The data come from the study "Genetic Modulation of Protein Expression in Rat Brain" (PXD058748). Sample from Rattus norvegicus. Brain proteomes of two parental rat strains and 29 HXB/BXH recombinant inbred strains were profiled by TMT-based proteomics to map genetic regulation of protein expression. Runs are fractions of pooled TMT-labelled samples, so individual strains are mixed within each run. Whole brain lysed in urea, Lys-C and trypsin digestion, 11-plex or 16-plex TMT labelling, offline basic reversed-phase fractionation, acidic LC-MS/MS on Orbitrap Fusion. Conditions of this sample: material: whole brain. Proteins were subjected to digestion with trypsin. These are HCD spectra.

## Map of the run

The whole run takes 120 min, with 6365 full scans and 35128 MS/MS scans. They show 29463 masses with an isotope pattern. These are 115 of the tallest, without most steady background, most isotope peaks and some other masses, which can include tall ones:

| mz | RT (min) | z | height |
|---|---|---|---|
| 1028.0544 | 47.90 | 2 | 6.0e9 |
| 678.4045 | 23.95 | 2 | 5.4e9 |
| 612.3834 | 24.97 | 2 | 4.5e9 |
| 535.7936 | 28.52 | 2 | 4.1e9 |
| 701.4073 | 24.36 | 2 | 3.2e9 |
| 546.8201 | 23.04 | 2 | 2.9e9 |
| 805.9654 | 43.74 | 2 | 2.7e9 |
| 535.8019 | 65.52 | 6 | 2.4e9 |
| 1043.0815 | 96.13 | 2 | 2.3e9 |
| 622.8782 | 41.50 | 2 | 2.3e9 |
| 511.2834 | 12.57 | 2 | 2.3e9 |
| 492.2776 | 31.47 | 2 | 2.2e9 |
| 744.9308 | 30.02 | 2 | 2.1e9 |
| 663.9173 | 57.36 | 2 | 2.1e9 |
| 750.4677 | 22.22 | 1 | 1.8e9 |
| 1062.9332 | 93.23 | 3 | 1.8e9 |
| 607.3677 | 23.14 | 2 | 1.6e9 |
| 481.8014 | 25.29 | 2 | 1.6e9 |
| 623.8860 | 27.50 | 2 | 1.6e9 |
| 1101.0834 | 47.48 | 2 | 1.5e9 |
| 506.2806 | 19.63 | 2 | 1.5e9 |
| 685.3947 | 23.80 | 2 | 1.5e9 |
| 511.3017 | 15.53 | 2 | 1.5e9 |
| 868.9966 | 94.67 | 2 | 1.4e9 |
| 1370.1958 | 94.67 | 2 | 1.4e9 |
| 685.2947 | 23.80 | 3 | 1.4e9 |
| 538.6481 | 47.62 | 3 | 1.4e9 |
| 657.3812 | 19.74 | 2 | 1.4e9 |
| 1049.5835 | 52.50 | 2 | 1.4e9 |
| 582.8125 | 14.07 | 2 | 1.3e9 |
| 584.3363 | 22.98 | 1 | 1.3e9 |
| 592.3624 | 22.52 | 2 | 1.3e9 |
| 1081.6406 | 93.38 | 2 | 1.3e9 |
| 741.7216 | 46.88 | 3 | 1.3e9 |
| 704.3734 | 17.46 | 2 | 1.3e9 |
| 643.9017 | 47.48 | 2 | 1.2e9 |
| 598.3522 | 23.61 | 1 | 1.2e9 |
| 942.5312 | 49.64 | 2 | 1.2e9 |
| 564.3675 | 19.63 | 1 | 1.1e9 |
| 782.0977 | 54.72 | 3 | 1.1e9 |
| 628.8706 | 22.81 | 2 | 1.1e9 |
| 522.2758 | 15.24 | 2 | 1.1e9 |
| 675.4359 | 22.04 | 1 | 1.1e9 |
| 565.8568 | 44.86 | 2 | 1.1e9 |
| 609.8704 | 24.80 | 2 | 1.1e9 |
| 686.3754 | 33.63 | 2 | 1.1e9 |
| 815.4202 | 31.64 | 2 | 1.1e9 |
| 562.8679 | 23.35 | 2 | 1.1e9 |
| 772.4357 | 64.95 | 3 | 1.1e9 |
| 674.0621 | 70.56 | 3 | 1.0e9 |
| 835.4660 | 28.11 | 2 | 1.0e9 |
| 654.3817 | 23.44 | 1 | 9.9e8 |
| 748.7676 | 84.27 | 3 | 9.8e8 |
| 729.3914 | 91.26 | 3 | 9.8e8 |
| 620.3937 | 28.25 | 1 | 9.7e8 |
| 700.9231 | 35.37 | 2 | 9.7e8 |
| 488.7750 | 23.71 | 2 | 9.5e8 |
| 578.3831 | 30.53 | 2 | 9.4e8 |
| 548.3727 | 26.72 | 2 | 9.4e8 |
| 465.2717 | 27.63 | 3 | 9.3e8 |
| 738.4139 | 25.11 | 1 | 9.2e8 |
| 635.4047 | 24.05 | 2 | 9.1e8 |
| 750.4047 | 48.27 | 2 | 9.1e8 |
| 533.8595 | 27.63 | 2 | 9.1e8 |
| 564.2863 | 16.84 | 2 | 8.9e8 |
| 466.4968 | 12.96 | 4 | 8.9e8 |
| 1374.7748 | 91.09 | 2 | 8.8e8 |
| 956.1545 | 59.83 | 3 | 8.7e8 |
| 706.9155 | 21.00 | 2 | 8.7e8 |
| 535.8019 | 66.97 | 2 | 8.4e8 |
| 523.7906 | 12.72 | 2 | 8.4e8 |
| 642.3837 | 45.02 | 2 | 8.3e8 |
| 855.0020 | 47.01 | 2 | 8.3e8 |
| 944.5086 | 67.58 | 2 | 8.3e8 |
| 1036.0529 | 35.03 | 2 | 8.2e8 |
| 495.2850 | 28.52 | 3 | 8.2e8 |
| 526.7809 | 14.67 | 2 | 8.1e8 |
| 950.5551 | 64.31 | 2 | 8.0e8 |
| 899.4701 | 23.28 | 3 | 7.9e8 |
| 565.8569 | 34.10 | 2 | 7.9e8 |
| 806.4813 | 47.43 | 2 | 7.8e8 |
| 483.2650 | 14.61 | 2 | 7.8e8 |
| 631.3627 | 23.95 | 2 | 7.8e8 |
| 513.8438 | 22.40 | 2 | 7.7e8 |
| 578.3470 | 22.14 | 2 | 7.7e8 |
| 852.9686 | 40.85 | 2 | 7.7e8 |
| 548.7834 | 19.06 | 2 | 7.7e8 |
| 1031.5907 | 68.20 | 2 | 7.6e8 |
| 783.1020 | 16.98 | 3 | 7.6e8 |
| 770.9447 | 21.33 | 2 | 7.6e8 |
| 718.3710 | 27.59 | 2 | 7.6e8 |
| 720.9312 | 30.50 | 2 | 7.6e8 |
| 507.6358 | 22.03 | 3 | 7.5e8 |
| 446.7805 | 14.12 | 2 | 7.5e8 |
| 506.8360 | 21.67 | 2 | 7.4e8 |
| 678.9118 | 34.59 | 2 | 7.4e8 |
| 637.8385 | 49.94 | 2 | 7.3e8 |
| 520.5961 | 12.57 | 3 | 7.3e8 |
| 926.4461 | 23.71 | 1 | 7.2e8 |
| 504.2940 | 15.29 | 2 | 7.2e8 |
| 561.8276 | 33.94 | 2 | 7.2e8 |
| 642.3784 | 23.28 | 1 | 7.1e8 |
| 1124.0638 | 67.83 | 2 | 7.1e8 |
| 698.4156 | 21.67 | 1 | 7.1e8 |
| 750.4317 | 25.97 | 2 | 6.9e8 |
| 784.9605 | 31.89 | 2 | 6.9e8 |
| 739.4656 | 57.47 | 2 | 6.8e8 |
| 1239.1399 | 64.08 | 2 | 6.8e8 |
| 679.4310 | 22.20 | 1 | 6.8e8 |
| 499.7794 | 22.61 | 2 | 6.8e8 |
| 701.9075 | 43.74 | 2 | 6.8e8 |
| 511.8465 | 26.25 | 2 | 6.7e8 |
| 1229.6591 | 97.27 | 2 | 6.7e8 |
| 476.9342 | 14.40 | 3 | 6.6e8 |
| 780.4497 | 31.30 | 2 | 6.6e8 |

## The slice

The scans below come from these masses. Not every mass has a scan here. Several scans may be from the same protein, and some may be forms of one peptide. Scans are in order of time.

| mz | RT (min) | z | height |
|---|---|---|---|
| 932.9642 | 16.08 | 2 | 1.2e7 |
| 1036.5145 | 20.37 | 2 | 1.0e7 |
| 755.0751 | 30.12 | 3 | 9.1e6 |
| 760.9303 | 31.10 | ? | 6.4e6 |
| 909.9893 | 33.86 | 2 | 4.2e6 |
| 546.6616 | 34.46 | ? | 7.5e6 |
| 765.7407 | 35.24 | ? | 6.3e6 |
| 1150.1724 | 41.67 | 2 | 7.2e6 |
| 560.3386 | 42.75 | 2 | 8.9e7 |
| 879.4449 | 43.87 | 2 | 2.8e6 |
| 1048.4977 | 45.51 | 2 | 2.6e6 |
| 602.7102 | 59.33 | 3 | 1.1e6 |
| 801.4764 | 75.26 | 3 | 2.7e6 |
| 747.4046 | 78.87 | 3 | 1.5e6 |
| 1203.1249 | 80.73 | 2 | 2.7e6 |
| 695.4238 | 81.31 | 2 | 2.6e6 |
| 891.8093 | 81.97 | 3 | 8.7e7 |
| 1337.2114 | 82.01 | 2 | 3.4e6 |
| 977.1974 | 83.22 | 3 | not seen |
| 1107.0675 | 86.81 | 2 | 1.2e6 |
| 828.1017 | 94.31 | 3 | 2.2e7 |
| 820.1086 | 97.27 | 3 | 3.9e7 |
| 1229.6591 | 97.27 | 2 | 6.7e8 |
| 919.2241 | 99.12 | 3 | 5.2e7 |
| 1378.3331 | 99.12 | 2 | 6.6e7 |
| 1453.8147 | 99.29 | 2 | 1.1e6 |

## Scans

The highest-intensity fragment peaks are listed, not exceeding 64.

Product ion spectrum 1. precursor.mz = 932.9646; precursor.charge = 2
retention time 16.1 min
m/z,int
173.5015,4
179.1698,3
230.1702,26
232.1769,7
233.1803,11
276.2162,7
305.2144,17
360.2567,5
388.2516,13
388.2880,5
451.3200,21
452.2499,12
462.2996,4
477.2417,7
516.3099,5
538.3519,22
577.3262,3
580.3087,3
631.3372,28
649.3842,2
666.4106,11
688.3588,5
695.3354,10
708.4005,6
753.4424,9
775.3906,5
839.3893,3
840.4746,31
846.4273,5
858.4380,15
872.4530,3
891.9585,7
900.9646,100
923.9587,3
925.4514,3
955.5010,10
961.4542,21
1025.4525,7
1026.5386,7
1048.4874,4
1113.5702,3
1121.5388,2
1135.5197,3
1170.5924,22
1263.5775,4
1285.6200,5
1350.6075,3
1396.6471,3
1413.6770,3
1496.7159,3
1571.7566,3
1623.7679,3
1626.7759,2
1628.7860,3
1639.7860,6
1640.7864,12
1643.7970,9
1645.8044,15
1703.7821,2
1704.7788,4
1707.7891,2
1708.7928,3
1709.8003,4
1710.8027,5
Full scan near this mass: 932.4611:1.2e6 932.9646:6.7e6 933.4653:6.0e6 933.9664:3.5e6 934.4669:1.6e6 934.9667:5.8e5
Proposed peptide: (+304.21)-M(+15.99)QDGSADSSQSK(+304.21), 99%
From: Plasma membrane calcium-transporting ATPase 2 (Atp2b2, P11506)
Peak identities:
451.3200,y(1)
538.3519,y(2)
666.4106,y(3)
753.4424,y(4)
840.4746,y(5)
955.5010,y(6)
1026.5386,y(7)
1113.5702,y(8)
1170.5924,y(9)
1285.6200,y(10)
1413.6770,y(11)
452.2499,b(1)
580.3087,b(2)
695.3354,b(3)
839.3893,b(5)
1025.4525,b(7)
649.3842,y(3)-NH3
1396.6471,y(11)-NH3
516.3099,b(2)-CH4SO
631.3372,b(3)-CH4SO
688.3588,b(4)-CH4SO
775.3906,b(5)-CH4SO
846.4273,b(6)-CH4SO
961.4542,b(7)-CH4SO
1048.4874,b(8)-CH4SO
1135.5197,b(9)-CH4SO
1263.5775,b(10)-CH4SO
1350.6075,b(11)-CH4SO
900.9646,precursor-CH4SO++
923.9587,precursor-H2O++
305.2144,intact tag

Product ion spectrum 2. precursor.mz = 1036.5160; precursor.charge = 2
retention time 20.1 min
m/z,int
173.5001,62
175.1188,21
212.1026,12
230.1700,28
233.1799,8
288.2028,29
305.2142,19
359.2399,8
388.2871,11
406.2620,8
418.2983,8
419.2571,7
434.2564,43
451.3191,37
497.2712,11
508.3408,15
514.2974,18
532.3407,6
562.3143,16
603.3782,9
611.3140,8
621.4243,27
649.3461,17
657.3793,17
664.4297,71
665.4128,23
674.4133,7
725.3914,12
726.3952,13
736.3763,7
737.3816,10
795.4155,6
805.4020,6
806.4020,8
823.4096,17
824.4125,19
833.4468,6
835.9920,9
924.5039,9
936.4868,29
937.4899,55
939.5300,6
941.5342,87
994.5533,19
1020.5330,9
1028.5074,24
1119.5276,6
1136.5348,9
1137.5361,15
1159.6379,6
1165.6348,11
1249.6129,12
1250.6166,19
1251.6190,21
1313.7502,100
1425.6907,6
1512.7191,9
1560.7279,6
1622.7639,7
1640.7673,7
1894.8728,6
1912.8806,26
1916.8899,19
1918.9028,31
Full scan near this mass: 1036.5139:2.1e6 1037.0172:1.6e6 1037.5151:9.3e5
Proposed peptide: (+304.21)-EQSSSPSEPNPNPELR, 99%
From: Cdc42 effector protein 1 (Cdc42ep1, A1A5P0)
Peak identities:
175.1188,y(1)
288.2028,y(2)
514.2974,y(4)
725.3914,y(6)
936.4868,y(8)
1249.6129,y(11)
434.2564,b(1)
562.3143,b(2)
649.3461,b(3)
736.3763,b(4)
823.4096,b(5)
1136.5348,b(8)
497.2712,y(4)-NH3
611.3140,y(5)-NH3
805.4020,b(5)-H2O
406.2620,a(1)
795.4155,a(5)
305.2142,intact tag

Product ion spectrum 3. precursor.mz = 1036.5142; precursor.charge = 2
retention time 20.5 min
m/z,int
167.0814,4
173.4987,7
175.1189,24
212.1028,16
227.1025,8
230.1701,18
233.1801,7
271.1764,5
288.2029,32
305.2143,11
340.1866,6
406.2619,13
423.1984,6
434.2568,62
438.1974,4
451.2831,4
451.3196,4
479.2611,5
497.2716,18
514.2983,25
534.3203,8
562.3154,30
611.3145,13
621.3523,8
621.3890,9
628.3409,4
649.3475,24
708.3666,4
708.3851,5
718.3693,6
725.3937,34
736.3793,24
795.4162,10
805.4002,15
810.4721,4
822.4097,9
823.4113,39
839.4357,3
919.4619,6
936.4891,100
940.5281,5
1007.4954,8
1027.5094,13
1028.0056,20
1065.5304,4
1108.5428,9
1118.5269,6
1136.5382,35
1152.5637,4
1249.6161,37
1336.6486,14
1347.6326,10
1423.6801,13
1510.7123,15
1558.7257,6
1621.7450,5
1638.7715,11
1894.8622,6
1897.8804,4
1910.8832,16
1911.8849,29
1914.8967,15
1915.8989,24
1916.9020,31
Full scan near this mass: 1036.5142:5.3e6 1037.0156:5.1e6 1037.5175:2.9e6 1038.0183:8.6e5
The same precursor as scan 2 and at about the same time. Recurring here: that scan's b(5), b(8), y(1), y(2), y(4), y(6), y(8) and y(11).
Proposed peptide: (+304.21)-EQSSSPSEPNPNPELR, 99%
From: Cdc42 effector protein 1 (Cdc42ep1, A1A5P0)
Peak identities:
175.1189,y(1)
288.2029,y(2)
514.2983,y(4)
628.3409,y(5)
725.3937,y(6)
839.4357,y(7)
936.4891,y(8)
1065.5304,y(9)
1152.5637,y(10)
1249.6161,y(11)
1336.6486,y(12)
1423.6801,y(13)
1510.7123,y(14)
1638.7715,y(15)
434.2568,b(1)
562.3154,b(2)
649.3475,b(3)
736.3793,b(4)
823.4113,b(5)
1007.4954,b(7)
1136.5382,b(8)
1347.6326,b(10)
1558.7257,b(12)
271.1764,y(2)-NH3
497.2716,y(4)-NH3
611.3145,y(5)-NH3
708.3666,y(6)-NH3
822.4097,y(7)-NH3
919.4619,y(8)-NH3
1621.7450,y(15)-NH3
718.3693,b(4)-H2O
805.4002,b(5)-H2O
1118.5269,b(8)-H2O
406.2619,a(1)
534.3203,a(2)
621.3523,a(3)
708.3851,a(4)
795.4162,a(5)
1108.5428,a(8)
1027.5094,precursor-H2O++
1028.0056,precursor-NH3++
212.1028,int PN
227.1025,int EP
340.1866,int PEL
423.1984,int PNPN
438.1974,int EPNP
305.2143,intact tag

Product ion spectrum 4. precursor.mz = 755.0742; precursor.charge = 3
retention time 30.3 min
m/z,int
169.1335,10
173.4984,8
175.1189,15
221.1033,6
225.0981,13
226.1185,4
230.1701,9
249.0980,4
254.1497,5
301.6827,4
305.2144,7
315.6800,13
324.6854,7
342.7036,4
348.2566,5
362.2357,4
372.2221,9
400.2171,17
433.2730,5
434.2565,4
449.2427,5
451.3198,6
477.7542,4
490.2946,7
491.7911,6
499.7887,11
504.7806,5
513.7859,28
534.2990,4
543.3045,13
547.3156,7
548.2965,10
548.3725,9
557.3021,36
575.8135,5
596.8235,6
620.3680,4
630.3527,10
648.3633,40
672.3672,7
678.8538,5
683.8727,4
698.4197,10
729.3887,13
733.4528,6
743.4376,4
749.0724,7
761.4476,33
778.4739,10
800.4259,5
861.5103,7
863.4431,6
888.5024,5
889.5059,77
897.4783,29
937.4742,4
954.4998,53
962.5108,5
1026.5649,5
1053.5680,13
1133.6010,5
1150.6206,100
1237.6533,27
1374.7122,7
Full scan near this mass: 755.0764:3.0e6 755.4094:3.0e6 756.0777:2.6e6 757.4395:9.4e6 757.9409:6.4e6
Proposed peptide: (+304.21)-GQGTLQHSPVGPAGPASIER, 99%
From: Cleavage stimulation factor subunit 2 (Cstf2, A0A8J8XR33)
Peak identities:
175.1189,y(1)
672.3672,y(6)
729.3887,y(7)
800.4259,y(8)
897.4783,y(9)
449.2427,y(9)++
954.4998,y(10)
477.7542,y(10)++
1053.5680,y(11)
1150.6206,y(12)
575.8135,y(12)++
1237.6533,y(13)
1374.7122,y(14)
362.2357,b(1)
490.2946,b(2)
547.3156,b(3)
648.3633,b(4)
761.4476,b(5)
889.5059,b(6)
1026.5649,b(7)
513.7859,b(7)++
557.3021,b(8)++
683.8727,b(11)++
400.2171,y(3)-NH3
937.4742,y(10)-NH3
1133.6010,y(12)-NH3
678.8538,y(14)-H2O++
630.3527,b(4)-H2O
743.4376,b(5)-H2O
504.7806,b(7)-H2O++
548.2965,b(8)-H2O++
596.8235,b(9)-H2O++
620.3680,a(4)
733.4528,a(5)
861.5103,a(6)
749.0724,precursor-H2O+++
225.0981,int HS
226.1185,int GPA
254.1497,int PVG
305.2144,intact tag

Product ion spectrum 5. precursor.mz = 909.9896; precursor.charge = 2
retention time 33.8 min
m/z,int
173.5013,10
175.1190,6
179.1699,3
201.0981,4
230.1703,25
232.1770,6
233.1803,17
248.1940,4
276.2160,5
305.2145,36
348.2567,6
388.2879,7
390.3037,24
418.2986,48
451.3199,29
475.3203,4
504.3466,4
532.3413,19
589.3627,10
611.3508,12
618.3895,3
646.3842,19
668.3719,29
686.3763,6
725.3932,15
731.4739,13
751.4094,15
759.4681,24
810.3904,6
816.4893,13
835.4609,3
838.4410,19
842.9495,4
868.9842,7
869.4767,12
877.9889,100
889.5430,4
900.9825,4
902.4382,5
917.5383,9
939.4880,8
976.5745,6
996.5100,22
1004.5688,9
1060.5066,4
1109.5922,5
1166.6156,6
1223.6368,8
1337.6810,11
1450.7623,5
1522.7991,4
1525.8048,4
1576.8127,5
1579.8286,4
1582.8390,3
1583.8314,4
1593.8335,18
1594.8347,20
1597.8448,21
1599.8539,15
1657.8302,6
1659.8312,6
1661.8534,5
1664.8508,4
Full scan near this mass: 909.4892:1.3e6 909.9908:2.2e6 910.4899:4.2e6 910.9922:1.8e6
Proposed peptide: (+304.21)-LNGGLGTSM(+15.99)GC(+57.02)K(+304.21), 99%
From: UTP--glucose-1-phosphate uridylyltransferase (Ugp2, A0A9K3Y8H8)
Peak identities:
451.3199,y(1)
611.3508,y(2)
668.3719,y(3)
902.4382,y(5)
1060.5066,y(7)
418.2986,b(1)
532.3413,b(2)
589.3627,b(3)
646.3842,b(4)
759.4681,b(5)
816.4893,b(6)
917.5383,b(7)
1004.5688,b(8)
751.4094,y(4)-CH4SO
838.4410,y(5)-CH4SO
939.4880,y(6)-CH4SO
996.5100,y(7)-CH4SO
1109.5922,y(8)-CH4SO
1166.6156,y(9)-CH4SO
1223.6368,y(10)-CH4SO
1337.6810,y(11)-CH4SO
390.3037,a(1)
504.3466,a(2)
618.3895,a(4)
731.4739,a(5)
889.5430,a(7)
976.5745,a(8)
877.9889,precursor-CH4SO++
900.9825,precursor-H2O++
305.2145,intact tag

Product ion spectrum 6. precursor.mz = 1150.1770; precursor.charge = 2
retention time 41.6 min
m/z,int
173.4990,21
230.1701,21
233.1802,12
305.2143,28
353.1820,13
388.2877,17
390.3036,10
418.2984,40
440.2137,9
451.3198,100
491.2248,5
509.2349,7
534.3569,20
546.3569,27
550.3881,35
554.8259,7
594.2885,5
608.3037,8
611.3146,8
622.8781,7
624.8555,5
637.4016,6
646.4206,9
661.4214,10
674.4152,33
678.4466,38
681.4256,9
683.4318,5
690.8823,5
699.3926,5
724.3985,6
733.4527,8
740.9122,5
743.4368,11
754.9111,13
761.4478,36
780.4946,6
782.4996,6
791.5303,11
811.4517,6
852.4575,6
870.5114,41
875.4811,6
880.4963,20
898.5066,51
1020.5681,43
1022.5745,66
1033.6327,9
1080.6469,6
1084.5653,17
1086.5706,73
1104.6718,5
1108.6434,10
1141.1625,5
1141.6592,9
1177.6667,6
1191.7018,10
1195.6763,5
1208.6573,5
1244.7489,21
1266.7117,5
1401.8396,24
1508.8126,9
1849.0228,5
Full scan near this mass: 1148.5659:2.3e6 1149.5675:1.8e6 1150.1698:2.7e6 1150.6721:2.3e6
Proposed peptide: (+304.21)-LQQSHPLSANQIQVK(+304.21), 99%
From: Spectrin alpha chain, non-erythrocytic 1 (Sptan1, P16086)
Peak identities:
451.3198,y(1)
550.3881,y(2)
678.4466,y(3)
791.5303,y(4)
1033.6327,y(6)
1104.6718,y(7)
1191.7018,y(8)
1401.8396,y(10)
418.2984,b(1)
546.3569,b(2)
674.4152,b(3)
761.4478,b(4)
898.5066,b(5)
1108.6434,b(7)
554.8259,b(7)++
1195.6763,b(8)
1266.7117,b(9)
690.8823,b(10)++
1508.8126,b(11)
754.9111,b(11)++
811.4517,b(12)++
875.4811,b(13)++
1849.0228,b(14)
661.4214,y(3)-NH3
743.4368,b(4)-H2O
880.4963,b(5)-H2O
1177.6667,b(8)-H2O
624.8555,b(9)-H2O++
390.3036,a(1)
646.4206,a(3)
733.4527,a(4)
870.5114,a(5)
1080.6469,a(7)
1141.1625,precursor-H2O++
1141.6592,precursor-NH3++
611.3146,int PLSANQ
305.2143,intact tag

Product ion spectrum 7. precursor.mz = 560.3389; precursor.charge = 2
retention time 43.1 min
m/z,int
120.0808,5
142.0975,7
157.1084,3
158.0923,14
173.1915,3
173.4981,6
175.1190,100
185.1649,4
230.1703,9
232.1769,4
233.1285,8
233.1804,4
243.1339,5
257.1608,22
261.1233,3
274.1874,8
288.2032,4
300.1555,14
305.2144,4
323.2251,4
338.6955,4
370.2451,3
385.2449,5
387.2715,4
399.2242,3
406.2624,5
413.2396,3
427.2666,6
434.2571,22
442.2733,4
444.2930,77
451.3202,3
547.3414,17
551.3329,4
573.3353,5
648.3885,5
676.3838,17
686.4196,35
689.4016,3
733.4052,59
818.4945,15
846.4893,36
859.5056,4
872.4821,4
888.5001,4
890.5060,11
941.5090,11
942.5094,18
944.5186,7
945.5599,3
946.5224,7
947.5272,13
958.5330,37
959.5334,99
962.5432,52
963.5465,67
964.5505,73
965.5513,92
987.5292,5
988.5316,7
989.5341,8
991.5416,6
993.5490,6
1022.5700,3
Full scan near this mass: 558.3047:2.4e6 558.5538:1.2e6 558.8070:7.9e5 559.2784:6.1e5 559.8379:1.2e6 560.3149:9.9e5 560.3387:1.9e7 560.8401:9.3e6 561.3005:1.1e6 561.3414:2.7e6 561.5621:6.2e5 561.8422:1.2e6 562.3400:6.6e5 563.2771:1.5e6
Proposed peptide: (+304.21)-ELEVAVR, 90%
From: Plasma alpha-L-fucosidase (Fuca2, Q6AYS4)
Peak identities:
175.1190,y(1)
274.1874,y(2)
444.2930,y(4)
573.3353,y(5)
686.4196,y(6)
434.2571,b(1)
547.3414,b(2)
676.3838,b(3)
846.4893,b(5)
945.5599,b(6)
157.1084,y(1)-H2O
158.0923,y(1)-NH3
257.1608,y(2)-NH3
427.2666,y(4)-NH3
406.2624,a(1)
648.3885,a(3)
818.4945,a(5)
551.3329,precursor-H2O++
300.1555,int EVA
399.2242,int EVAV
413.2396,int LEVA
305.2144,intact tag

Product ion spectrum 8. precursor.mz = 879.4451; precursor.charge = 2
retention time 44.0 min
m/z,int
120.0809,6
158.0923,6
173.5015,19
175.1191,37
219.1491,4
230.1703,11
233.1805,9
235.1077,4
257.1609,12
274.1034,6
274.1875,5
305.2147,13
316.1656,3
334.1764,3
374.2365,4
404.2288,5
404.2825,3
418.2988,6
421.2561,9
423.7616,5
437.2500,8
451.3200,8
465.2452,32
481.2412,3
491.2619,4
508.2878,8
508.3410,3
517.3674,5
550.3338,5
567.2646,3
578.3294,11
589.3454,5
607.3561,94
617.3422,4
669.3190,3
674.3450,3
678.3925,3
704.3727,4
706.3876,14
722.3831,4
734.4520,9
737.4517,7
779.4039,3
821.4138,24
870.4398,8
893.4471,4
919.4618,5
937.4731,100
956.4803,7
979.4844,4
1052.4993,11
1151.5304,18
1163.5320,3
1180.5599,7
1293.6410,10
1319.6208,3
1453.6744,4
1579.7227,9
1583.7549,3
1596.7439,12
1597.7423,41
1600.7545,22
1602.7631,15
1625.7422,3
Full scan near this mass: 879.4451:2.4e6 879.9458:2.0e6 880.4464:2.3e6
Proposed peptide: (+304.21)-C(+57.02)LQDGTGDVSFVR, 99%
From: Inhibitor of carbonic anhydrase (Inhca, A0ABK0LXQ3)
Peak identities:
175.1191,y(1)
274.1875,y(2)
421.2561,y(3)
508.2878,y(4)
607.3561,y(5)
722.3831,y(6)
779.4039,y(7)
937.4731,y(9)
1052.4993,y(10)
1180.5599,y(11)
1293.6410,y(12)
465.2452,b(1)
578.3294,b(2)
706.3876,b(3)
821.4138,b(4)
979.4844,b(6)
1151.5304,b(8)
158.0923,y(1)-NH3
257.1609,y(2)-NH3
404.2288,y(3)-NH3
491.2619,y(4)-NH3
589.3454,y(5)-H2O
704.3727,y(6)-H2O
919.4618,y(9)-H2O
1163.5320,y(11)-NH3
1319.6208,b(10)-H2O
437.2500,a(1)
550.3338,a(2)
678.3925,a(3)
870.4398,precursor-H2O++
235.1077,int SF
274.1034,int DGT
316.1656,int VSF-H2O
334.1764,int VSF
120.0809,imm(F)
305.2147,intact tag

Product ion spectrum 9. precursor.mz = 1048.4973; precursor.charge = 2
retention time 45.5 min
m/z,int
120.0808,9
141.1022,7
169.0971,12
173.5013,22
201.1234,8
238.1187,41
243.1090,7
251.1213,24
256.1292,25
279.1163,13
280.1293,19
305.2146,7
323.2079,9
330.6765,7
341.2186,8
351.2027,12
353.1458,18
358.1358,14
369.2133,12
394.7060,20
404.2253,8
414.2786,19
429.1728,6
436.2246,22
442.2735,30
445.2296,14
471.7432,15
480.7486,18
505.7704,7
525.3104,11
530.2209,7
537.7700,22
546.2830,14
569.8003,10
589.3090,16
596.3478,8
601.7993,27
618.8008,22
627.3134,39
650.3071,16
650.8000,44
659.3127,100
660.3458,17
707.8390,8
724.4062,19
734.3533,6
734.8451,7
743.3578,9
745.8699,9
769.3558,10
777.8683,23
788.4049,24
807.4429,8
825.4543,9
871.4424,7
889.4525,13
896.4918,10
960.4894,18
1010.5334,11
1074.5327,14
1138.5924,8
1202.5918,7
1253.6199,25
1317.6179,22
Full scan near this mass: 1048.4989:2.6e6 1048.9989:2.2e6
Proposed peptide: (+304.21)-HM(+15.99)AQTANQDPASIMFN, 99%
From: H(+)/Cl(-) exchange transporter 3 (Clcn3, P51792)
Peak identities:
280.1293,y(2)
442.2735,b(1)
589.3090,b(2)
660.3458,b(3)
788.4049,b(4)
889.4525,b(5)
960.4894,b(6)
1074.5327,b(7)
1202.5918,b(8)
601.7993,b(8)++
1317.6179,b(9)
659.3127,b(9)++
707.8390,b(10)++
743.3578,b(11)++
525.3104,b(2)-CH4SO
596.3478,b(3)-CH4SO
724.4062,b(4)-CH4SO
825.4543,b(5)-CH4SO
871.4424,b(5)-H2O
896.4918,b(6)-CH4SO
1010.5334,b(7)-CH4SO
1138.5924,b(8)-CH4SO
1253.6199,b(9)-CH4SO
650.3071,b(9)-H2O++
650.8000,b(9)-NH3++
734.3533,b(11)-H2O++
734.8451,b(11)-NH3++
777.8683,b(12)-H2O++
414.2786,a(1)
141.1022,int PA-CO
169.0971,int PA
201.1234,int SI
238.1187,int PAS-H2O
243.1090,int NQ
251.1213,int MF-CO
256.1292,int PAS
279.1163,int MF
358.1358,int NQD
369.2133,int PASI
429.1728,int ANQD
120.0808,imm(F)
305.2146,intact tag

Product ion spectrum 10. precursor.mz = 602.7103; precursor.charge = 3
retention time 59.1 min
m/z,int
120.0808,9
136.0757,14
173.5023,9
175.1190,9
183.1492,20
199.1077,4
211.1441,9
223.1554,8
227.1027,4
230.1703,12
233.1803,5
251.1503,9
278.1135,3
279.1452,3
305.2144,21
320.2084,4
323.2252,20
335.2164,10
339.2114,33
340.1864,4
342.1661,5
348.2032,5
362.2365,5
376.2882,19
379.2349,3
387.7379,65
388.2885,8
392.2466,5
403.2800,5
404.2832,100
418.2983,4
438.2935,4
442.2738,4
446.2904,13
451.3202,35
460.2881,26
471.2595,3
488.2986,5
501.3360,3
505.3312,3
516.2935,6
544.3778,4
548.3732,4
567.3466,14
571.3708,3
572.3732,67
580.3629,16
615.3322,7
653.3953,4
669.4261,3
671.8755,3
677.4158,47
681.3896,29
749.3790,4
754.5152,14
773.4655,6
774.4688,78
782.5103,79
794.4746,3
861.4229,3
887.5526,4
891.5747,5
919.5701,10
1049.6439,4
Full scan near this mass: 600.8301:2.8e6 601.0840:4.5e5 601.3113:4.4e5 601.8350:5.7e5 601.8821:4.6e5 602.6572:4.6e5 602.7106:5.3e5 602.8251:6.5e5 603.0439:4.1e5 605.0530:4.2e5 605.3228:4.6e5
Proposed peptide: (+304.21)-VPAPLHLPPEK(+304.21), 99%
From: Huntingtin (Htt, P51111)
Peak identities:
451.3202,y(1)
580.3629,y(2)
677.4158,y(3)
339.2114,y(3)++
774.4688,y(4)
387.7379,y(4)++
887.5526,y(5)
653.3953,y(9)++
404.2832,b(1)
501.3360,b(2)
572.3732,b(3)
669.4261,b(4)
782.5103,b(5)
919.5701,b(6)
460.2881,b(6)++
376.2882,a(1)
544.3778,a(3)
754.5152,a(5)
891.5747,a(6)
183.1492,int PL-CO
199.1077,int PE-CO
211.1441,int PL
223.1554,int LH-CO
227.1027,int PE
251.1503,int LH
348.2032,int PLH
379.2349,int PAPL
516.2935,int PAPLH
305.2144,intact tag

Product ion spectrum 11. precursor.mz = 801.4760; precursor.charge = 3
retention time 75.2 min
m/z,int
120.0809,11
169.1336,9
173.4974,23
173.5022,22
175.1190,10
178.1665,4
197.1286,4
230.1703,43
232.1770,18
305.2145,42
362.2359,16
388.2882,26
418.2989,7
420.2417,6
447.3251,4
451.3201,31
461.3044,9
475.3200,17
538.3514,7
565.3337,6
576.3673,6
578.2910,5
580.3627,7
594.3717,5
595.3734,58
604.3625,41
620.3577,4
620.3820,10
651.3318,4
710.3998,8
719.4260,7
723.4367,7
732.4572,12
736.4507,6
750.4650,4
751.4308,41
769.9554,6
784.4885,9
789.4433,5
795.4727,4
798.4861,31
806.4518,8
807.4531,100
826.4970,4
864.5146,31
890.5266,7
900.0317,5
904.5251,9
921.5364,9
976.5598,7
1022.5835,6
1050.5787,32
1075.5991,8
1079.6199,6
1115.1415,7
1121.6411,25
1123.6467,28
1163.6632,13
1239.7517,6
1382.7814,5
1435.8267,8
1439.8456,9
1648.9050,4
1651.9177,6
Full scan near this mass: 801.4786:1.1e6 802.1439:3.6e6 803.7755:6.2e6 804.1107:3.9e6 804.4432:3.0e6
Proposed peptide: (+304.21)-GLEFIGEIK(+304.21)PDGSK(+304.21), 99%
From: Ig-like domain-containing protein (A0ABK0L6I8)
Peak identities:
451.3201,y(1)
538.3514,y(2)
595.3734,y(3)
710.3998,y(4)
807.4531,y(5)
1239.7517,y(6)
620.3820,y(6)++
769.9554,y(9)++
826.4970,y(10)++
900.0317,y(11)++
362.2359,b(1)
475.3200,b(2)
604.3625,b(3)
751.4308,b(4)
864.5146,b(5)
921.5364,b(6)
1050.5787,b(7)
1163.6632,b(8)
798.4861,b(9)++
904.5251,b(11)++
976.5598,b(13)++
789.4433,y(5)-H2O
447.3251,a(2)
576.3673,a(3)
723.4367,a(4)
1022.5835,a(7)
795.4727,precursor-H2O+++
732.4572,int GEIK(+304.21)
120.0809,imm(F)
305.2145,intact tag

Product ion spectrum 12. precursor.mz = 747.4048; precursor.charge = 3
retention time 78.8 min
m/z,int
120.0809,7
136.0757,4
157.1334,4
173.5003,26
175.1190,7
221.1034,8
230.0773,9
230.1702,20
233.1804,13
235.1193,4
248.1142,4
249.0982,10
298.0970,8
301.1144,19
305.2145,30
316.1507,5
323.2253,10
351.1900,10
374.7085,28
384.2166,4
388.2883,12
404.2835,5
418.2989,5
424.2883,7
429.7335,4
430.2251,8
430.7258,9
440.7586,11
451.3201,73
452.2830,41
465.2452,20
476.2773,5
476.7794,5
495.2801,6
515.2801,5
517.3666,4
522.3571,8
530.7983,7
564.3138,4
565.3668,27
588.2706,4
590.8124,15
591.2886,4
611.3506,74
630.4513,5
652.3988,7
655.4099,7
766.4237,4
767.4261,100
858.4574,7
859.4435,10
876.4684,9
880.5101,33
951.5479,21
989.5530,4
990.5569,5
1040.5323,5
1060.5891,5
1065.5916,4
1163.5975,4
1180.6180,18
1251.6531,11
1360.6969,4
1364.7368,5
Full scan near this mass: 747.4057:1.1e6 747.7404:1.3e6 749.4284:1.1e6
Proposed peptide: (+304.21)-FISDIANDALQHC(+57.02)K(+304.21), 99%
From: Transcription initiation factor TFIID subunit 10 (Taf10, A6I7M8)
Peak identities:
451.3201,y(1)
611.3506,y(2)
374.7085,y(3)++
876.4684,y(4)
989.5530,y(5)
495.2801,y(5)++
1060.5891,y(6)
530.7983,y(6)++
1360.6969,y(9)
452.2830,b(1)
565.3668,b(2)
652.3988,b(3)
767.4261,b(4)
880.5101,b(5)
951.5479,b(6)
1065.5916,b(7)
1180.6180,b(8)
1251.6531,b(9)
1364.7368,b(10)
858.4574,y(4)-H2O
859.4435,y(4)-NH3
430.2251,y(4)-NH3++
1163.5975,b(8)-NH3
424.2883,a(1)
230.0773,int ND
298.0970,int HC(+57.02)
301.1144,int AND
316.1507,int ISD
120.0809,imm(F)
305.2145,intact tag
430.7258,y(4)-NH3++ 13C

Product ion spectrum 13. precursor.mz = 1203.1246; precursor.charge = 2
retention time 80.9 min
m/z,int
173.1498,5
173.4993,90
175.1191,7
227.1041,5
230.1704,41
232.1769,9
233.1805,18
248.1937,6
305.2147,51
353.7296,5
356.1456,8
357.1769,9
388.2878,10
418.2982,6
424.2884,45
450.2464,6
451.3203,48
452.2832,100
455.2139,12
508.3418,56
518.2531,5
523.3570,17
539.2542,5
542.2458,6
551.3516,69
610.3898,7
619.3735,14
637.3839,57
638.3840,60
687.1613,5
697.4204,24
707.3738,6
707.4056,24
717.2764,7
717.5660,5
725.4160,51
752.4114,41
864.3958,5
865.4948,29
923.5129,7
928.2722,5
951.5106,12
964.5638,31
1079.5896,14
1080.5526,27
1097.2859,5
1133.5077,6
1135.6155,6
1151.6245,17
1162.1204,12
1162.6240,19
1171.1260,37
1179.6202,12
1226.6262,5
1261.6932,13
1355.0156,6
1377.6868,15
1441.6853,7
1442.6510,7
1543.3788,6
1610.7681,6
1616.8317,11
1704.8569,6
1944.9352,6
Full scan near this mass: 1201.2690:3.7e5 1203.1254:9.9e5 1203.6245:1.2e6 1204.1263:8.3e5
Proposed peptide: (+304.21)-FVSSPEEVM(+15.99)DVIDEGK(+304.21), 99%
From: Kinesin heavy chain isoform 5C (Kif5c, P56536)
Peak identities:
451.3203,y(1)
508.3418,y(2)
637.3839,y(3)
752.4114,y(4)
865.4948,y(5)
964.5638,y(6)
1079.5896,y(7)
1226.6262,y(8)
452.2832,b(1)
551.3516,b(2)
638.3840,b(3)
725.4160,b(4)
951.5106,b(6)
1080.5526,b(7)
1179.6202,b(8)
1441.6853,b(10)
619.3735,y(3)-H2O
1162.6240,y(8)-CH4SO
1261.6932,y(9)-CH4SO
1616.8317,y(12)-CH4SO
707.4056,b(4)-H2O
1377.6868,b(10)-CH4SO
1704.8569,b(13)-CH4SO
424.2884,a(1)
523.3570,a(2)
610.3898,a(3)
697.4204,a(4)
923.5129,a(6)
1151.6245,a(8)
1171.1260,precursor-CH4SO++
227.1041,int PE
356.1456,int PEE
455.2139,int PEEV
717.2764,int PEEVM(+15.99)D
305.2147,intact tag

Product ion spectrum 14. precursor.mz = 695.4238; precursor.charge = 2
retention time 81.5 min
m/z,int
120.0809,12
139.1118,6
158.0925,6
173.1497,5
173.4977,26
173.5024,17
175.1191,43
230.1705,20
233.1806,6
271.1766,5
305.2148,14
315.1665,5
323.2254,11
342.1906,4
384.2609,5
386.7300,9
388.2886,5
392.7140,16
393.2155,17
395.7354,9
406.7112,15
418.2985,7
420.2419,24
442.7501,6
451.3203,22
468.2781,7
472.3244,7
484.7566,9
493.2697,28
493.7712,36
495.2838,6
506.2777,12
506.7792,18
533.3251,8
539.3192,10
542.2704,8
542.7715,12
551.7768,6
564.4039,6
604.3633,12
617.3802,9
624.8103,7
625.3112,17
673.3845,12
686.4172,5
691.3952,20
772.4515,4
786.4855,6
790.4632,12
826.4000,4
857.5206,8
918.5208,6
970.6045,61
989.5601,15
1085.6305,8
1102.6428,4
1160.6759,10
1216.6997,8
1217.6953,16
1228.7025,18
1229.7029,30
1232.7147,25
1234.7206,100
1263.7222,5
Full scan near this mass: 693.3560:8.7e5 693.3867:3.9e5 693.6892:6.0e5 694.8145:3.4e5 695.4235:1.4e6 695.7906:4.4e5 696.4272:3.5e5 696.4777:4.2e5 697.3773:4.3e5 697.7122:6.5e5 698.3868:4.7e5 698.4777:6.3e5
Proposed peptide: (+304.21)-DLASVQALLR, 99%
From: Spectrin alpha chain, non-erythrocytic 1 (Sptan1, P16086)
Peak identities:
175.1191,y(1)
472.3244,y(4)
786.4855,y(7)
857.5206,y(8)
970.6045,y(9)
420.2419,b(1)
533.3251,b(2)
604.3633,b(3)
691.3952,b(4)
790.4632,b(5)
918.5208,b(6)
989.5601,b(7)
1102.6428,b(8)
158.0925,y(1)-NH3
271.1766,y(2)-NH3
384.2609,y(3)-NH3
673.3845,b(4)-H2O
772.4515,b(5)-H2O
686.4172,precursor-H2O++
315.1665,int SVQ
305.2148,intact tag

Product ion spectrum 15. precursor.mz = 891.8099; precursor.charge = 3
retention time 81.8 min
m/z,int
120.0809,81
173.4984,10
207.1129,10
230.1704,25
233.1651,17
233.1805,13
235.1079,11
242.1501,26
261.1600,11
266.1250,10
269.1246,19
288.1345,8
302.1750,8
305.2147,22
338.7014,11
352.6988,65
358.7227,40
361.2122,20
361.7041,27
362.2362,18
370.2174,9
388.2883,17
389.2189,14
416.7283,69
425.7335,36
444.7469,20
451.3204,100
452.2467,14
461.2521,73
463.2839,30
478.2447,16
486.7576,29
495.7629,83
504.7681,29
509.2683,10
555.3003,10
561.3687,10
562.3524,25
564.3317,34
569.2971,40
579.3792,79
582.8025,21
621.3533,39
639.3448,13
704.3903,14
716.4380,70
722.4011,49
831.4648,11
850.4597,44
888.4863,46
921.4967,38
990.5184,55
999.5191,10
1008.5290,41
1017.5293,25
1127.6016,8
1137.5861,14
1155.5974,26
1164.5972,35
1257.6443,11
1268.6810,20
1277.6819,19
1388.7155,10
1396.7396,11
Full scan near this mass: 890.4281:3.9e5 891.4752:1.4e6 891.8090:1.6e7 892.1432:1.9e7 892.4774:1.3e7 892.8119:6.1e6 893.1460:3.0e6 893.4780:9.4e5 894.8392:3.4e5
Proposed peptide: (+304.21)-GTTGTQASFLQLFEGDHQK(+304.21), 99%
From: Adenylosuccinate lyase (Adsl, A6HSY1)
Peak identities:
451.3204,y(1)
579.3792,y(2)
716.4380,y(3)
358.7227,y(3)++
831.4648,y(4)
888.4863,y(5)
444.7469,y(5)++
1017.5293,y(6)
509.2683,y(6)++
1164.5972,y(7)
582.8025,y(7)++
1277.6819,y(8)
639.3448,y(8)++
362.2362,b(1)
463.2839,b(2)
564.3317,b(3)
621.3533,b(4)
722.4011,b(5)
850.4597,b(6)
921.4967,b(7)
1008.5290,b(8)
1155.5974,b(9)
1268.6810,b(10)
1396.7396,b(11)
561.3687,y(2)-H2O
562.3524,y(2)-NH3
999.5191,y(6)-H2O
1388.7155,y(9)-NH3
704.3903,b(5)-H2O
990.5184,b(8)-H2O
1137.5861,b(9)-H2O
1127.6016,a(9)
207.1129,int SF-CO
233.1651,int FL-CO
235.1079,int SF
242.1501,int LQ
261.1600,int FL
266.1250,int HQ
389.2189,int FLQ
120.0809,imm(F)
305.2147,intact tag

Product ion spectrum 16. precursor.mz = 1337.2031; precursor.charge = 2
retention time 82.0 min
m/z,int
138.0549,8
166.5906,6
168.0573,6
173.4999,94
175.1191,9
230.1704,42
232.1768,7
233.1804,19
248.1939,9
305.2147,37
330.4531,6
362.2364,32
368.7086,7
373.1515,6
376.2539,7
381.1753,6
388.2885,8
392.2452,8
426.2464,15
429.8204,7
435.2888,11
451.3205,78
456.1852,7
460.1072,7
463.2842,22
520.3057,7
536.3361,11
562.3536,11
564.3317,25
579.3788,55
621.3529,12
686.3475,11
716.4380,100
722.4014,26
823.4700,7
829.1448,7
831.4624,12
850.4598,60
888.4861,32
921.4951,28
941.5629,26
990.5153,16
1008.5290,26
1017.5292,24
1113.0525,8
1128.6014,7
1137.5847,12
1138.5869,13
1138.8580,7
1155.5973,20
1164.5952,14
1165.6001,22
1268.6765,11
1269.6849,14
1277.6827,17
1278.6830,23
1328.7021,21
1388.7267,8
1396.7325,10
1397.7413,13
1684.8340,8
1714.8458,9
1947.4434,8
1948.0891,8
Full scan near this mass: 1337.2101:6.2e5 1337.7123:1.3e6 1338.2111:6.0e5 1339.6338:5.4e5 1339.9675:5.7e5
Same neutral mass as scan 15, at another charge and at about the same time. Recurring here: scan 15's y(1), y(2), y(3), y(4), y(5), y(6), y(7) and y(8).
Proposed peptide: (+304.21)-GTTGTQASFLQLFEGDHQK(+304.21), 90%
From: Adenylosuccinate lyase (Adsl, A6HSY1)
Peak identities:
451.3205,y(1)
579.3788,y(2)
716.4380,y(3)
831.4624,y(4)
888.4861,y(5)
1017.5292,y(6)
1164.5952,y(7)
1277.6827,y(8)
362.2364,b(1)
463.2842,b(2)
564.3317,b(3)
621.3529,b(4)
722.4014,b(5)
850.4598,b(6)
921.4951,b(7)
1008.5290,b(8)
1155.5973,b(9)
1268.6765,b(10)
1396.7325,b(11)
562.3536,y(2)-NH3
990.5153,b(8)-H2O
1137.5847,b(9)-H2O
435.2888,a(2)
536.3361,a(3)
1328.7021,precursor-NH3++
305.2147,intact tag
1138.5869,b(9)-H2O 13C
1269.6849,b(10) 13C
1278.6830,y(8) 13C
1397.7413,b(11) 13C

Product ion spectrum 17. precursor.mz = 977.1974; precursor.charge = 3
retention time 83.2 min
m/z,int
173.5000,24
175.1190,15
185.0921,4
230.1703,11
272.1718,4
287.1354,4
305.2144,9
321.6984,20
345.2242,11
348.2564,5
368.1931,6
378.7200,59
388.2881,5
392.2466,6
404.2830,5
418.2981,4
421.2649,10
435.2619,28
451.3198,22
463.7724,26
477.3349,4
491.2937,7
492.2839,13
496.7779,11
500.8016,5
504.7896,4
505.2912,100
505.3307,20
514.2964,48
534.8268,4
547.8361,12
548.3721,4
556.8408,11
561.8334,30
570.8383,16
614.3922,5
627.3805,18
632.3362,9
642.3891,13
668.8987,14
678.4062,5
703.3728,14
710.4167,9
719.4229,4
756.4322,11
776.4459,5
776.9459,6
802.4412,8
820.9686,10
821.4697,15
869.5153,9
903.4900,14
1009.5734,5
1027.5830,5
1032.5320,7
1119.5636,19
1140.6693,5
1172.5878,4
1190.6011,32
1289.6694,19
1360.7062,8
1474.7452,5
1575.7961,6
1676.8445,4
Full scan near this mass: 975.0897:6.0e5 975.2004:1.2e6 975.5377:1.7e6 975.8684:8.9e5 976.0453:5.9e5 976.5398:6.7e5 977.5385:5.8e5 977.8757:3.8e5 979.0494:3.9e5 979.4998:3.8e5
Proposed peptide: (+304.21)-SIHNLGTILTTNAVASETVATGEGLR, 99%
From: Tripartite motif-containing protein 2 (Trim2, D3ZQG6)
Peak identities:
175.1190,y(1)
345.2242,y(3)
632.3362,y(6)
703.3728,y(7)
802.4412,y(8)
903.4900,y(9)
1032.5320,y(10)
1119.5636,y(11)
1190.6011,y(12)
1289.6694,y(13)
1360.7062,y(14)
1474.7452,y(15)
1575.7961,y(16)
1676.8445,y(17)
392.2466,b(1)
505.3307,b(2)
642.3891,b(3)
321.6984,b(3)++
756.4322,b(4)
378.7200,b(4)++
869.5153,b(5)
435.2619,b(5)++
463.7724,b(6)++
1027.5830,b(7)
514.2964,b(7)++
1140.6693,b(8)
570.8383,b(8)++
627.3805,b(9)++
820.9686,b(13)++
1172.5878,y(12)-H2O
1009.5734,b(7)-H2O
505.2912,b(7)-H2O++
561.8334,b(8)-H2O++
668.8987,b(10)-H2O++
719.4229,b(11)-H2O++
776.4459,b(12)-H2O++
477.3349,a(2)
614.3922,a(3)
287.1354,int TNA
305.2144,intact tag
776.9459,b(12)-H2O++ 13C
821.4697,b(13)++ 13C

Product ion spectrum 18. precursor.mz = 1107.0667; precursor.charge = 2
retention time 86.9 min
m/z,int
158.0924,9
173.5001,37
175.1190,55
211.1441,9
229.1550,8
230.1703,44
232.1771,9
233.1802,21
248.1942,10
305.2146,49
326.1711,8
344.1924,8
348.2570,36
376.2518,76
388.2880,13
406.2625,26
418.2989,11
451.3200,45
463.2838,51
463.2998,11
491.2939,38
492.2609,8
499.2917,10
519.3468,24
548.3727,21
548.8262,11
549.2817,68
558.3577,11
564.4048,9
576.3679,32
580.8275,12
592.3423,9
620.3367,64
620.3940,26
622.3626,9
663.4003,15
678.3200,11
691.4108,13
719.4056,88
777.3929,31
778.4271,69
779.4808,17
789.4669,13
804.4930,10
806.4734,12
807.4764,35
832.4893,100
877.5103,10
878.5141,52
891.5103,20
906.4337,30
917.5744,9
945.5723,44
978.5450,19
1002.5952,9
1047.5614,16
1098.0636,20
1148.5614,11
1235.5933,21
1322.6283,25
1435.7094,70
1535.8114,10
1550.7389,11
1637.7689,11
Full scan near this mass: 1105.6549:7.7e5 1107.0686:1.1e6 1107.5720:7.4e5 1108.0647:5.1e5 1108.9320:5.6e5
Proposed peptide: (+304.21)-ASLSDLSSLEEVEGMSVR, 99%
From: E3 ubiquitin-protein ligase RNF34 (Rnf34, Q6AYH3)
Peak identities:
175.1190,y(1)
492.2609,y(4)
549.2817,y(5)
678.3200,y(6)
777.3929,y(7)
906.4337,y(8)
1148.5614,y(10)
1235.5933,y(11)
1322.6283,y(12)
1435.7094,y(13)
1550.7389,y(14)
1637.7689,y(15)
376.2518,b(1)
463.2838,b(2)
576.3679,b(3)
663.4003,b(4)
778.4271,b(5)
891.5103,b(6)
978.5450,b(7)
1535.8114,b(12)
158.0924,y(1)-NH3
344.1924,y(3)-NH3
558.3577,b(3)-H2O
1047.5614,b(8)-H2O
348.2570,a(1)
548.3727,a(3)
1098.0636,precursor-H2O++
305.2146,intact tag

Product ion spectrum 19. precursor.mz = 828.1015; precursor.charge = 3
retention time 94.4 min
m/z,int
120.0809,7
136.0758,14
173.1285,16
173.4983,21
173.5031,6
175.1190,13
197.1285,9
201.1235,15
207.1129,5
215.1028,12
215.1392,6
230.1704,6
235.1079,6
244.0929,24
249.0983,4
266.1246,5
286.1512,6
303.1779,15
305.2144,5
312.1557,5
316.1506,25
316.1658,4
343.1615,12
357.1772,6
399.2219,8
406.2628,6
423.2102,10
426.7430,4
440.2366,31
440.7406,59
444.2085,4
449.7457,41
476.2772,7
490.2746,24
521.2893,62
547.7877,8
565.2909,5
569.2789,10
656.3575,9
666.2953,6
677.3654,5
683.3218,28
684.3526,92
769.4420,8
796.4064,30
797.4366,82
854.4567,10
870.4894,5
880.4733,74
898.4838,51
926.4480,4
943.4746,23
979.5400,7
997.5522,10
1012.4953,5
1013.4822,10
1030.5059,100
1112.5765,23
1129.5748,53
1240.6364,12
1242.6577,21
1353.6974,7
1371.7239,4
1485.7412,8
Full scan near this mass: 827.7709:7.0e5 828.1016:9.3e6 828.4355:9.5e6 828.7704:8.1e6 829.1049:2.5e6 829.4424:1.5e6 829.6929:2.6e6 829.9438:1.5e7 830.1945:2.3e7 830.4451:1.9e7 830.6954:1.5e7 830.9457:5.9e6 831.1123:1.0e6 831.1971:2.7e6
Proposed peptide: (+304.21)-TDYLTVDQLVSFLNEHQR, 99%
From: 1-phosphatidylinositol 4,5-bisphosphate phosphodiesterase beta-4 (Plcb4, Q9QW07)
Peak identities:
175.1190,y(1)
303.1779,y(2)
440.2366,y(3)
569.2789,y(4)
683.3218,y(5)
796.4064,y(6)
943.4746,y(7)
1030.5059,y(8)
1129.5748,y(9)
565.2909,y(9)++
1242.6577,y(10)
1485.7412,y(12)
406.2628,b(1)
521.2893,b(2)
684.3526,b(3)
797.4366,b(4)
898.4838,b(5)
997.5522,b(6)
1112.5765,b(7)
1240.6364,b(8)
286.1512,y(2)-NH3
423.2102,y(3)-NH3
666.2953,y(5)-NH3
926.4480,y(7)-NH3
1012.4953,y(8)-H2O
1013.4822,y(8)-NH3
880.4733,b(5)-H2O
979.5400,b(6)-H2O
656.3575,a(3)
769.4420,a(4)
870.4894,a(5)
173.1285,int TV-CO
197.1285,int LT-H2O
201.1235,int TV
207.1129,int SF-CO
215.1028,int VD
215.1392,int LT
235.1079,int SF
244.0929,int DQ
266.1246,int HQ
316.1506,int TVD
343.1615,int VDQ
357.1772,int DQL
444.2085,int TVDQ
120.0809,imm(F)
136.0758,imm(Y)
305.2144,intact tag

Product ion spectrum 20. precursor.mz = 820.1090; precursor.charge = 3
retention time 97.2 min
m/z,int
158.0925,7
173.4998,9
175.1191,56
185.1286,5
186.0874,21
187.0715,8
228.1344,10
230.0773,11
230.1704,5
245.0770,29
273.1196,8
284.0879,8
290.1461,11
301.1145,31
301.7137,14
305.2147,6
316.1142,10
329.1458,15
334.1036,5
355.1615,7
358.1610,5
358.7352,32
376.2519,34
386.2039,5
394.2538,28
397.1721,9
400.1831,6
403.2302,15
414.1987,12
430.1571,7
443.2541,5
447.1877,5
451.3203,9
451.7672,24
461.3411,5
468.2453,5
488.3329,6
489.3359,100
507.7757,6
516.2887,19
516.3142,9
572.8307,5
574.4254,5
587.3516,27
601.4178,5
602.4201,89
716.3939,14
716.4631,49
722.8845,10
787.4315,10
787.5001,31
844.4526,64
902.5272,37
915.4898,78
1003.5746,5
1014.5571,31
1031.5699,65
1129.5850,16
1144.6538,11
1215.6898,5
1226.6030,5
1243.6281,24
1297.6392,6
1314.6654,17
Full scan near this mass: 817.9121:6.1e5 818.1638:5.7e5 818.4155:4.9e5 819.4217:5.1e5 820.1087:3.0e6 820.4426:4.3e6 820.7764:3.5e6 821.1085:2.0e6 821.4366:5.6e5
Proposed peptide: (+304.21)-ALINADELANDVAGAEALLDR, 99%
From: Spectrin alpha chain, non-erythrocytic 1 (Sptan1, P16086)
Peak identities:
175.1191,y(1)
290.1461,y(2)
403.2302,y(3)
516.3142,y(4)
587.3516,y(5)
716.3939,y(6)
787.4315,y(7)
844.4526,y(8)
915.4898,y(9)
1014.5571,y(10)
1129.5850,y(11)
1243.6281,y(12)
1314.6654,y(13)
376.2519,b(1)
489.3359,b(2)
602.4201,b(3)
716.4631,b(4)
787.5001,b(5)
902.5272,b(6)
1031.5699,b(7)
1144.6538,b(8)
1215.6898,b(9)
158.0925,y(1)-NH3
273.1196,y(2)-NH3
386.2039,y(3)-NH3
1226.6030,y(12)-NH3
1297.6392,y(13)-NH3
461.3411,a(2)
574.4254,a(3)
1003.5746,a(7)
185.1286,int LA
186.0874,int NA
187.0715,int AD
228.1344,int IN
230.0773,int ND
245.0770,int DE
301.1145,int NAD
316.1142,int ADE
329.1458,int NDV
358.1610,int DEL
400.1831,int ANDV
414.1987,int INAD
430.1571,int NADE
305.2147,intact tag

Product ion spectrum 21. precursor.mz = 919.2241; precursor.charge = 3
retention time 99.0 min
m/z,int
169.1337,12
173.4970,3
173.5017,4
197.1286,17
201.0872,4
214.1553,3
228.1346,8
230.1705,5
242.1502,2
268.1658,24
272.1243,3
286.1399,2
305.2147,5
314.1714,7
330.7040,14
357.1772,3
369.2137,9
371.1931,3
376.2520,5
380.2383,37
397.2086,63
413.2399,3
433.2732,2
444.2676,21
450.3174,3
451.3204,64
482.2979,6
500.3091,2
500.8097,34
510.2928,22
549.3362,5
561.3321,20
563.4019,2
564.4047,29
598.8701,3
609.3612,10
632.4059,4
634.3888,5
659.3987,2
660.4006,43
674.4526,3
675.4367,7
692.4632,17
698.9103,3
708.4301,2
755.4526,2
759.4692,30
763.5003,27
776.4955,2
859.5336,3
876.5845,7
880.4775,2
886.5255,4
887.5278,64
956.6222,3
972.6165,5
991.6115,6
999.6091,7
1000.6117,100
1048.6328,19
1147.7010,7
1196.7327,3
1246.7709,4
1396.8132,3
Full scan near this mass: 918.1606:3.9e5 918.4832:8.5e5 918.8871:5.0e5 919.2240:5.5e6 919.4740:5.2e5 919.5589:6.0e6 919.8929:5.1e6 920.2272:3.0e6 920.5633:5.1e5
Proposed peptide: (+304.21)-AGQVVQIPVAEIVVGDIAQIK(+304.21), 99%
From: Plasma membrane calcium-transporting ATPase 2 (Atp2b2, P11506)
Peak identities:
451.3204,y(1)
564.4047,y(2)
692.4632,y(3)
763.5003,y(4)
876.5845,y(5)
991.6115,y(6)
1048.6328,y(7)
1147.7010,y(8)
1246.7709,y(9)
376.2520,b(1)
433.2732,b(2)
561.3321,b(3)
660.4006,b(4)
759.4692,b(5)
887.5278,b(6)
1000.6117,b(7)
1196.7327,b(9)
1396.8132,b(11)
674.4526,y(3)-H2O
675.4367,y(3)-NH3
632.4059,a(4)
859.5336,a(6)
972.6165,a(7)
169.1337,int PV-CO
197.1286,int PV
201.0872,int AE
214.1553,int QI-CO
228.1346,int QV
242.1502,int QI
268.1658,int PVA
272.1243,int VGD
286.1399,int GDI
314.1714,int AEI
357.1772,int GDIA
371.1931,int VVGD
397.2086,int PVAE
413.2399,int VAEI
510.2928,int PVAEI
609.3612,int PVAEIV
305.2147,intact tag

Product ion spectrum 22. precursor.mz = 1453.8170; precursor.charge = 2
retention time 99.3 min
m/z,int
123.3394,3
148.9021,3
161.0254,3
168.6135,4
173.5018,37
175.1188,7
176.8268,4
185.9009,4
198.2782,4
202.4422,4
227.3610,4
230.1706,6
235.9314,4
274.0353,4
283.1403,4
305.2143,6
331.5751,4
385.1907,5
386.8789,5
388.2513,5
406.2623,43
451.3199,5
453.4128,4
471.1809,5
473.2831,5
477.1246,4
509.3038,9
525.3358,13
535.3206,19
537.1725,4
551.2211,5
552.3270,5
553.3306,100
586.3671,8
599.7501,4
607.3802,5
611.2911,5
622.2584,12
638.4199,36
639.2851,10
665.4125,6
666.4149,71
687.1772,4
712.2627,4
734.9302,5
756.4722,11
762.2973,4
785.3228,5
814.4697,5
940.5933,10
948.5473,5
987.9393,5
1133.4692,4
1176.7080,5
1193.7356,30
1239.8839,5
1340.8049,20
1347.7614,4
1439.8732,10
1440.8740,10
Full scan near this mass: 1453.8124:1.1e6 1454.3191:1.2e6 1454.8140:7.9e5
Proposed peptide: (+304.21)-TFIPGQGNNAYVFPGVALGIIAGGIR, 90%
From: Malic enzyme (Me3, A0A0G2K4C6)
Peak identities:
175.1188,y(1)
473.2831,y(5)
586.3671,y(6)
756.4722,y(8)
940.5933,y(10)
1193.7356,y(13)
1340.8049,y(14)
1439.8732,y(15)
406.2623,b(1)
553.3306,b(2)
666.4149,b(3)
948.5473,b(6)
1176.7080,y(13)-NH3
535.3206,b(2)-H2O
525.3358,a(2)
638.4199,a(3)
283.1403,int PGQ
305.2143,intact tag
1440.8740,y(15) 13C

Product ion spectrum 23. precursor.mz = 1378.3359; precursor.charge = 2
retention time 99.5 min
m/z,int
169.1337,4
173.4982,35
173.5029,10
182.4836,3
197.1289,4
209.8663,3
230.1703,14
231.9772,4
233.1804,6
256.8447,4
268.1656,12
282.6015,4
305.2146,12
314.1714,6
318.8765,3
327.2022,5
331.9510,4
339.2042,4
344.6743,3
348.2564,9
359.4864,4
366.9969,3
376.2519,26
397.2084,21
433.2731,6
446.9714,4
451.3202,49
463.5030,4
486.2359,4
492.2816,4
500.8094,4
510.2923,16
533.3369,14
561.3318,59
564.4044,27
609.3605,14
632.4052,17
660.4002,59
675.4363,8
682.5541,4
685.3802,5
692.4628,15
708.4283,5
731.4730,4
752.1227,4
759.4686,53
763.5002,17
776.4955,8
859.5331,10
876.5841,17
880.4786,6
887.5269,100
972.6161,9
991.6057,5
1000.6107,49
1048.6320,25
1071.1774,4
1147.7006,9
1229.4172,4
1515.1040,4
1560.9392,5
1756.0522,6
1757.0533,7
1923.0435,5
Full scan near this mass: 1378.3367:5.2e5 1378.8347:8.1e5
Same neutral mass as scan 21, in a different charge state. The peaks in common include that scan's y(1), y(2), y(3), y(4), y(5), y(6), y(7) and y(8).
Proposed peptide: (+304.21)-AGQVVQIPVAEIVVGDIAQIK(+304.21), 99%
From: Plasma membrane calcium-transporting ATPase 2 (Atp2b2, P11506)
Peak identities:
451.3202,y(1)
564.4044,y(2)
692.4628,y(3)
763.5002,y(4)
876.5841,y(5)
991.6057,y(6)
1048.6320,y(7)
1147.7006,y(8)
1756.0522,y(14)
376.2519,b(1)
433.2731,b(2)
561.3318,b(3)
660.4002,b(4)
759.4686,b(5)
887.5269,b(6)
1000.6107,b(7)
675.4363,y(3)-NH3
348.2564,a(1)
533.3369,a(3)
632.4052,a(4)
731.4730,a(5)
859.5331,a(6)
972.6161,a(7)
169.1337,int PV-CO
197.1289,int PV
268.1656,int PVA
314.1714,int AEI
327.2022,int QVV
339.2042,int QIP
397.2084,int PVAE
510.2923,int PVAEI
609.3605,int PVAEIV
305.2146,intact tag
1757.0533,y(14) 13C

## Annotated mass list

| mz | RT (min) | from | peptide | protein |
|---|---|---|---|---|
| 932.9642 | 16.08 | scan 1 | (+304.21)-M(+15.99)QDGSADSSQSK(+304.21) | Atp2b2 |
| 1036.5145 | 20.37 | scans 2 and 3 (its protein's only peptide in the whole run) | (+304.21)-EQSSSPSEPNPNPELR | Cdc42ep1 (rests on one peptide) |
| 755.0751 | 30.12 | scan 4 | (+304.21)-GQGTLQHSPVGPAGPASIER | Cstf2 |
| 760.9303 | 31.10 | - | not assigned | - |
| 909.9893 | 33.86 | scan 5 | (+304.21)-LNGGLGTSM(+15.99)GC(+57.02)K(+304.21) | Ugp2 |
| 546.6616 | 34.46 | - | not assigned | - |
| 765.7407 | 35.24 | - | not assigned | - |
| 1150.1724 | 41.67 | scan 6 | (+304.21)-LQQSHPLSANQIQVK(+304.21) | Sptan1 |
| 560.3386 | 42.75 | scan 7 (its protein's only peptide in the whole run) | (+304.21)-ELEVAVR | Fuca2 (rests on one peptide) |
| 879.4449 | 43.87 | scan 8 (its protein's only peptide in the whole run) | (+304.21)-C(+57.02)LQDGTGDVSFVR | Inhca (rests on one peptide) |
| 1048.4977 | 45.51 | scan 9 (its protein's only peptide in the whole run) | (+304.21)-HM(+15.99)AQTANQDPASIMFN | Clcn3 (rests on one peptide) |
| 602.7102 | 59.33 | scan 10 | (+304.21)-VPAPLHLPPEK(+304.21) | Htt |
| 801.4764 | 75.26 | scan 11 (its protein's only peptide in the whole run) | (+304.21)-GLEFIGEIK(+304.21)PDGSK(+304.21) | Ig-like domain-containing protein (A0ABK0L6I8) (rests on one peptide) |
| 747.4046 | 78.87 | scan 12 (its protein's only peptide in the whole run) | (+304.21)-FISDIANDALQHC(+57.02)K(+304.21) | Taf10 (rests on one peptide) |
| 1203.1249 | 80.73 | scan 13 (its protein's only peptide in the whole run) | (+304.21)-FVSSPEEVM(+15.99)DVIDEGK(+304.21) | Kif5c (rests on one peptide) |
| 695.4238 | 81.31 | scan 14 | (+304.21)-DLASVQALLR | Sptan1 |
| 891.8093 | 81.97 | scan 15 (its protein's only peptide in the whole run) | (+304.21)-GTTGTQASFLQLFEGDHQK(+304.21) | Adsl (rests on one peptide) |
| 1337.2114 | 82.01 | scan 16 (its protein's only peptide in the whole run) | (+304.21)-GTTGTQASFLQLFEGDHQK(+304.21) | Adsl (rests on one peptide) |
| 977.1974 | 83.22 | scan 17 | (+304.21)-SIHNLGTILTTNAVASETVATGEGLR | Trim2 |
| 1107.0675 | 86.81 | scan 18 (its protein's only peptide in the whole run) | (+304.21)-ASLSDLSSLEEVEGMSVR | Rnf34 (rests on one peptide) |
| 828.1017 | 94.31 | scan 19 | (+304.21)-TDYLTVDQLVSFLNEHQR | Plcb4 |
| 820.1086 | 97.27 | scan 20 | (+304.21)-ALINADELANDVAGAEALLDR | Sptan1 |
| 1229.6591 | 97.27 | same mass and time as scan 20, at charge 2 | (+304.21)-ALINADELANDVAGAEALLDR | Sptan1 |
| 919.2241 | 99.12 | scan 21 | (+304.21)-AGQVVQIPVAEIVVGDIAQIK(+304.21) | Atp2b2 |
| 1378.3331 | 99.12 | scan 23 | (+304.21)-AGQVVQIPVAEIVVGDIAQIK(+304.21) | Atp2b2 |
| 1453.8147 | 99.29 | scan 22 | (+304.21)-TFIPGQGNNAYVFPGVALGIIAGGIR | Me3 |

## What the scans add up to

- Scans 1, 21 and 23: 2 peptides of Plasma membrane calcium-transporting ATPase 2 (Atp2b2, P11506). These scans cover residues 197-217 and 336-347 of its 1243 residues.
- Scans 6, 14 and 20: 3 peptides of Spectrin alpha chain, non-erythrocytic 1 (Sptan1, P16086). These scans cover residues 286-295, 321-335 and 382-402 of its 2472 residues.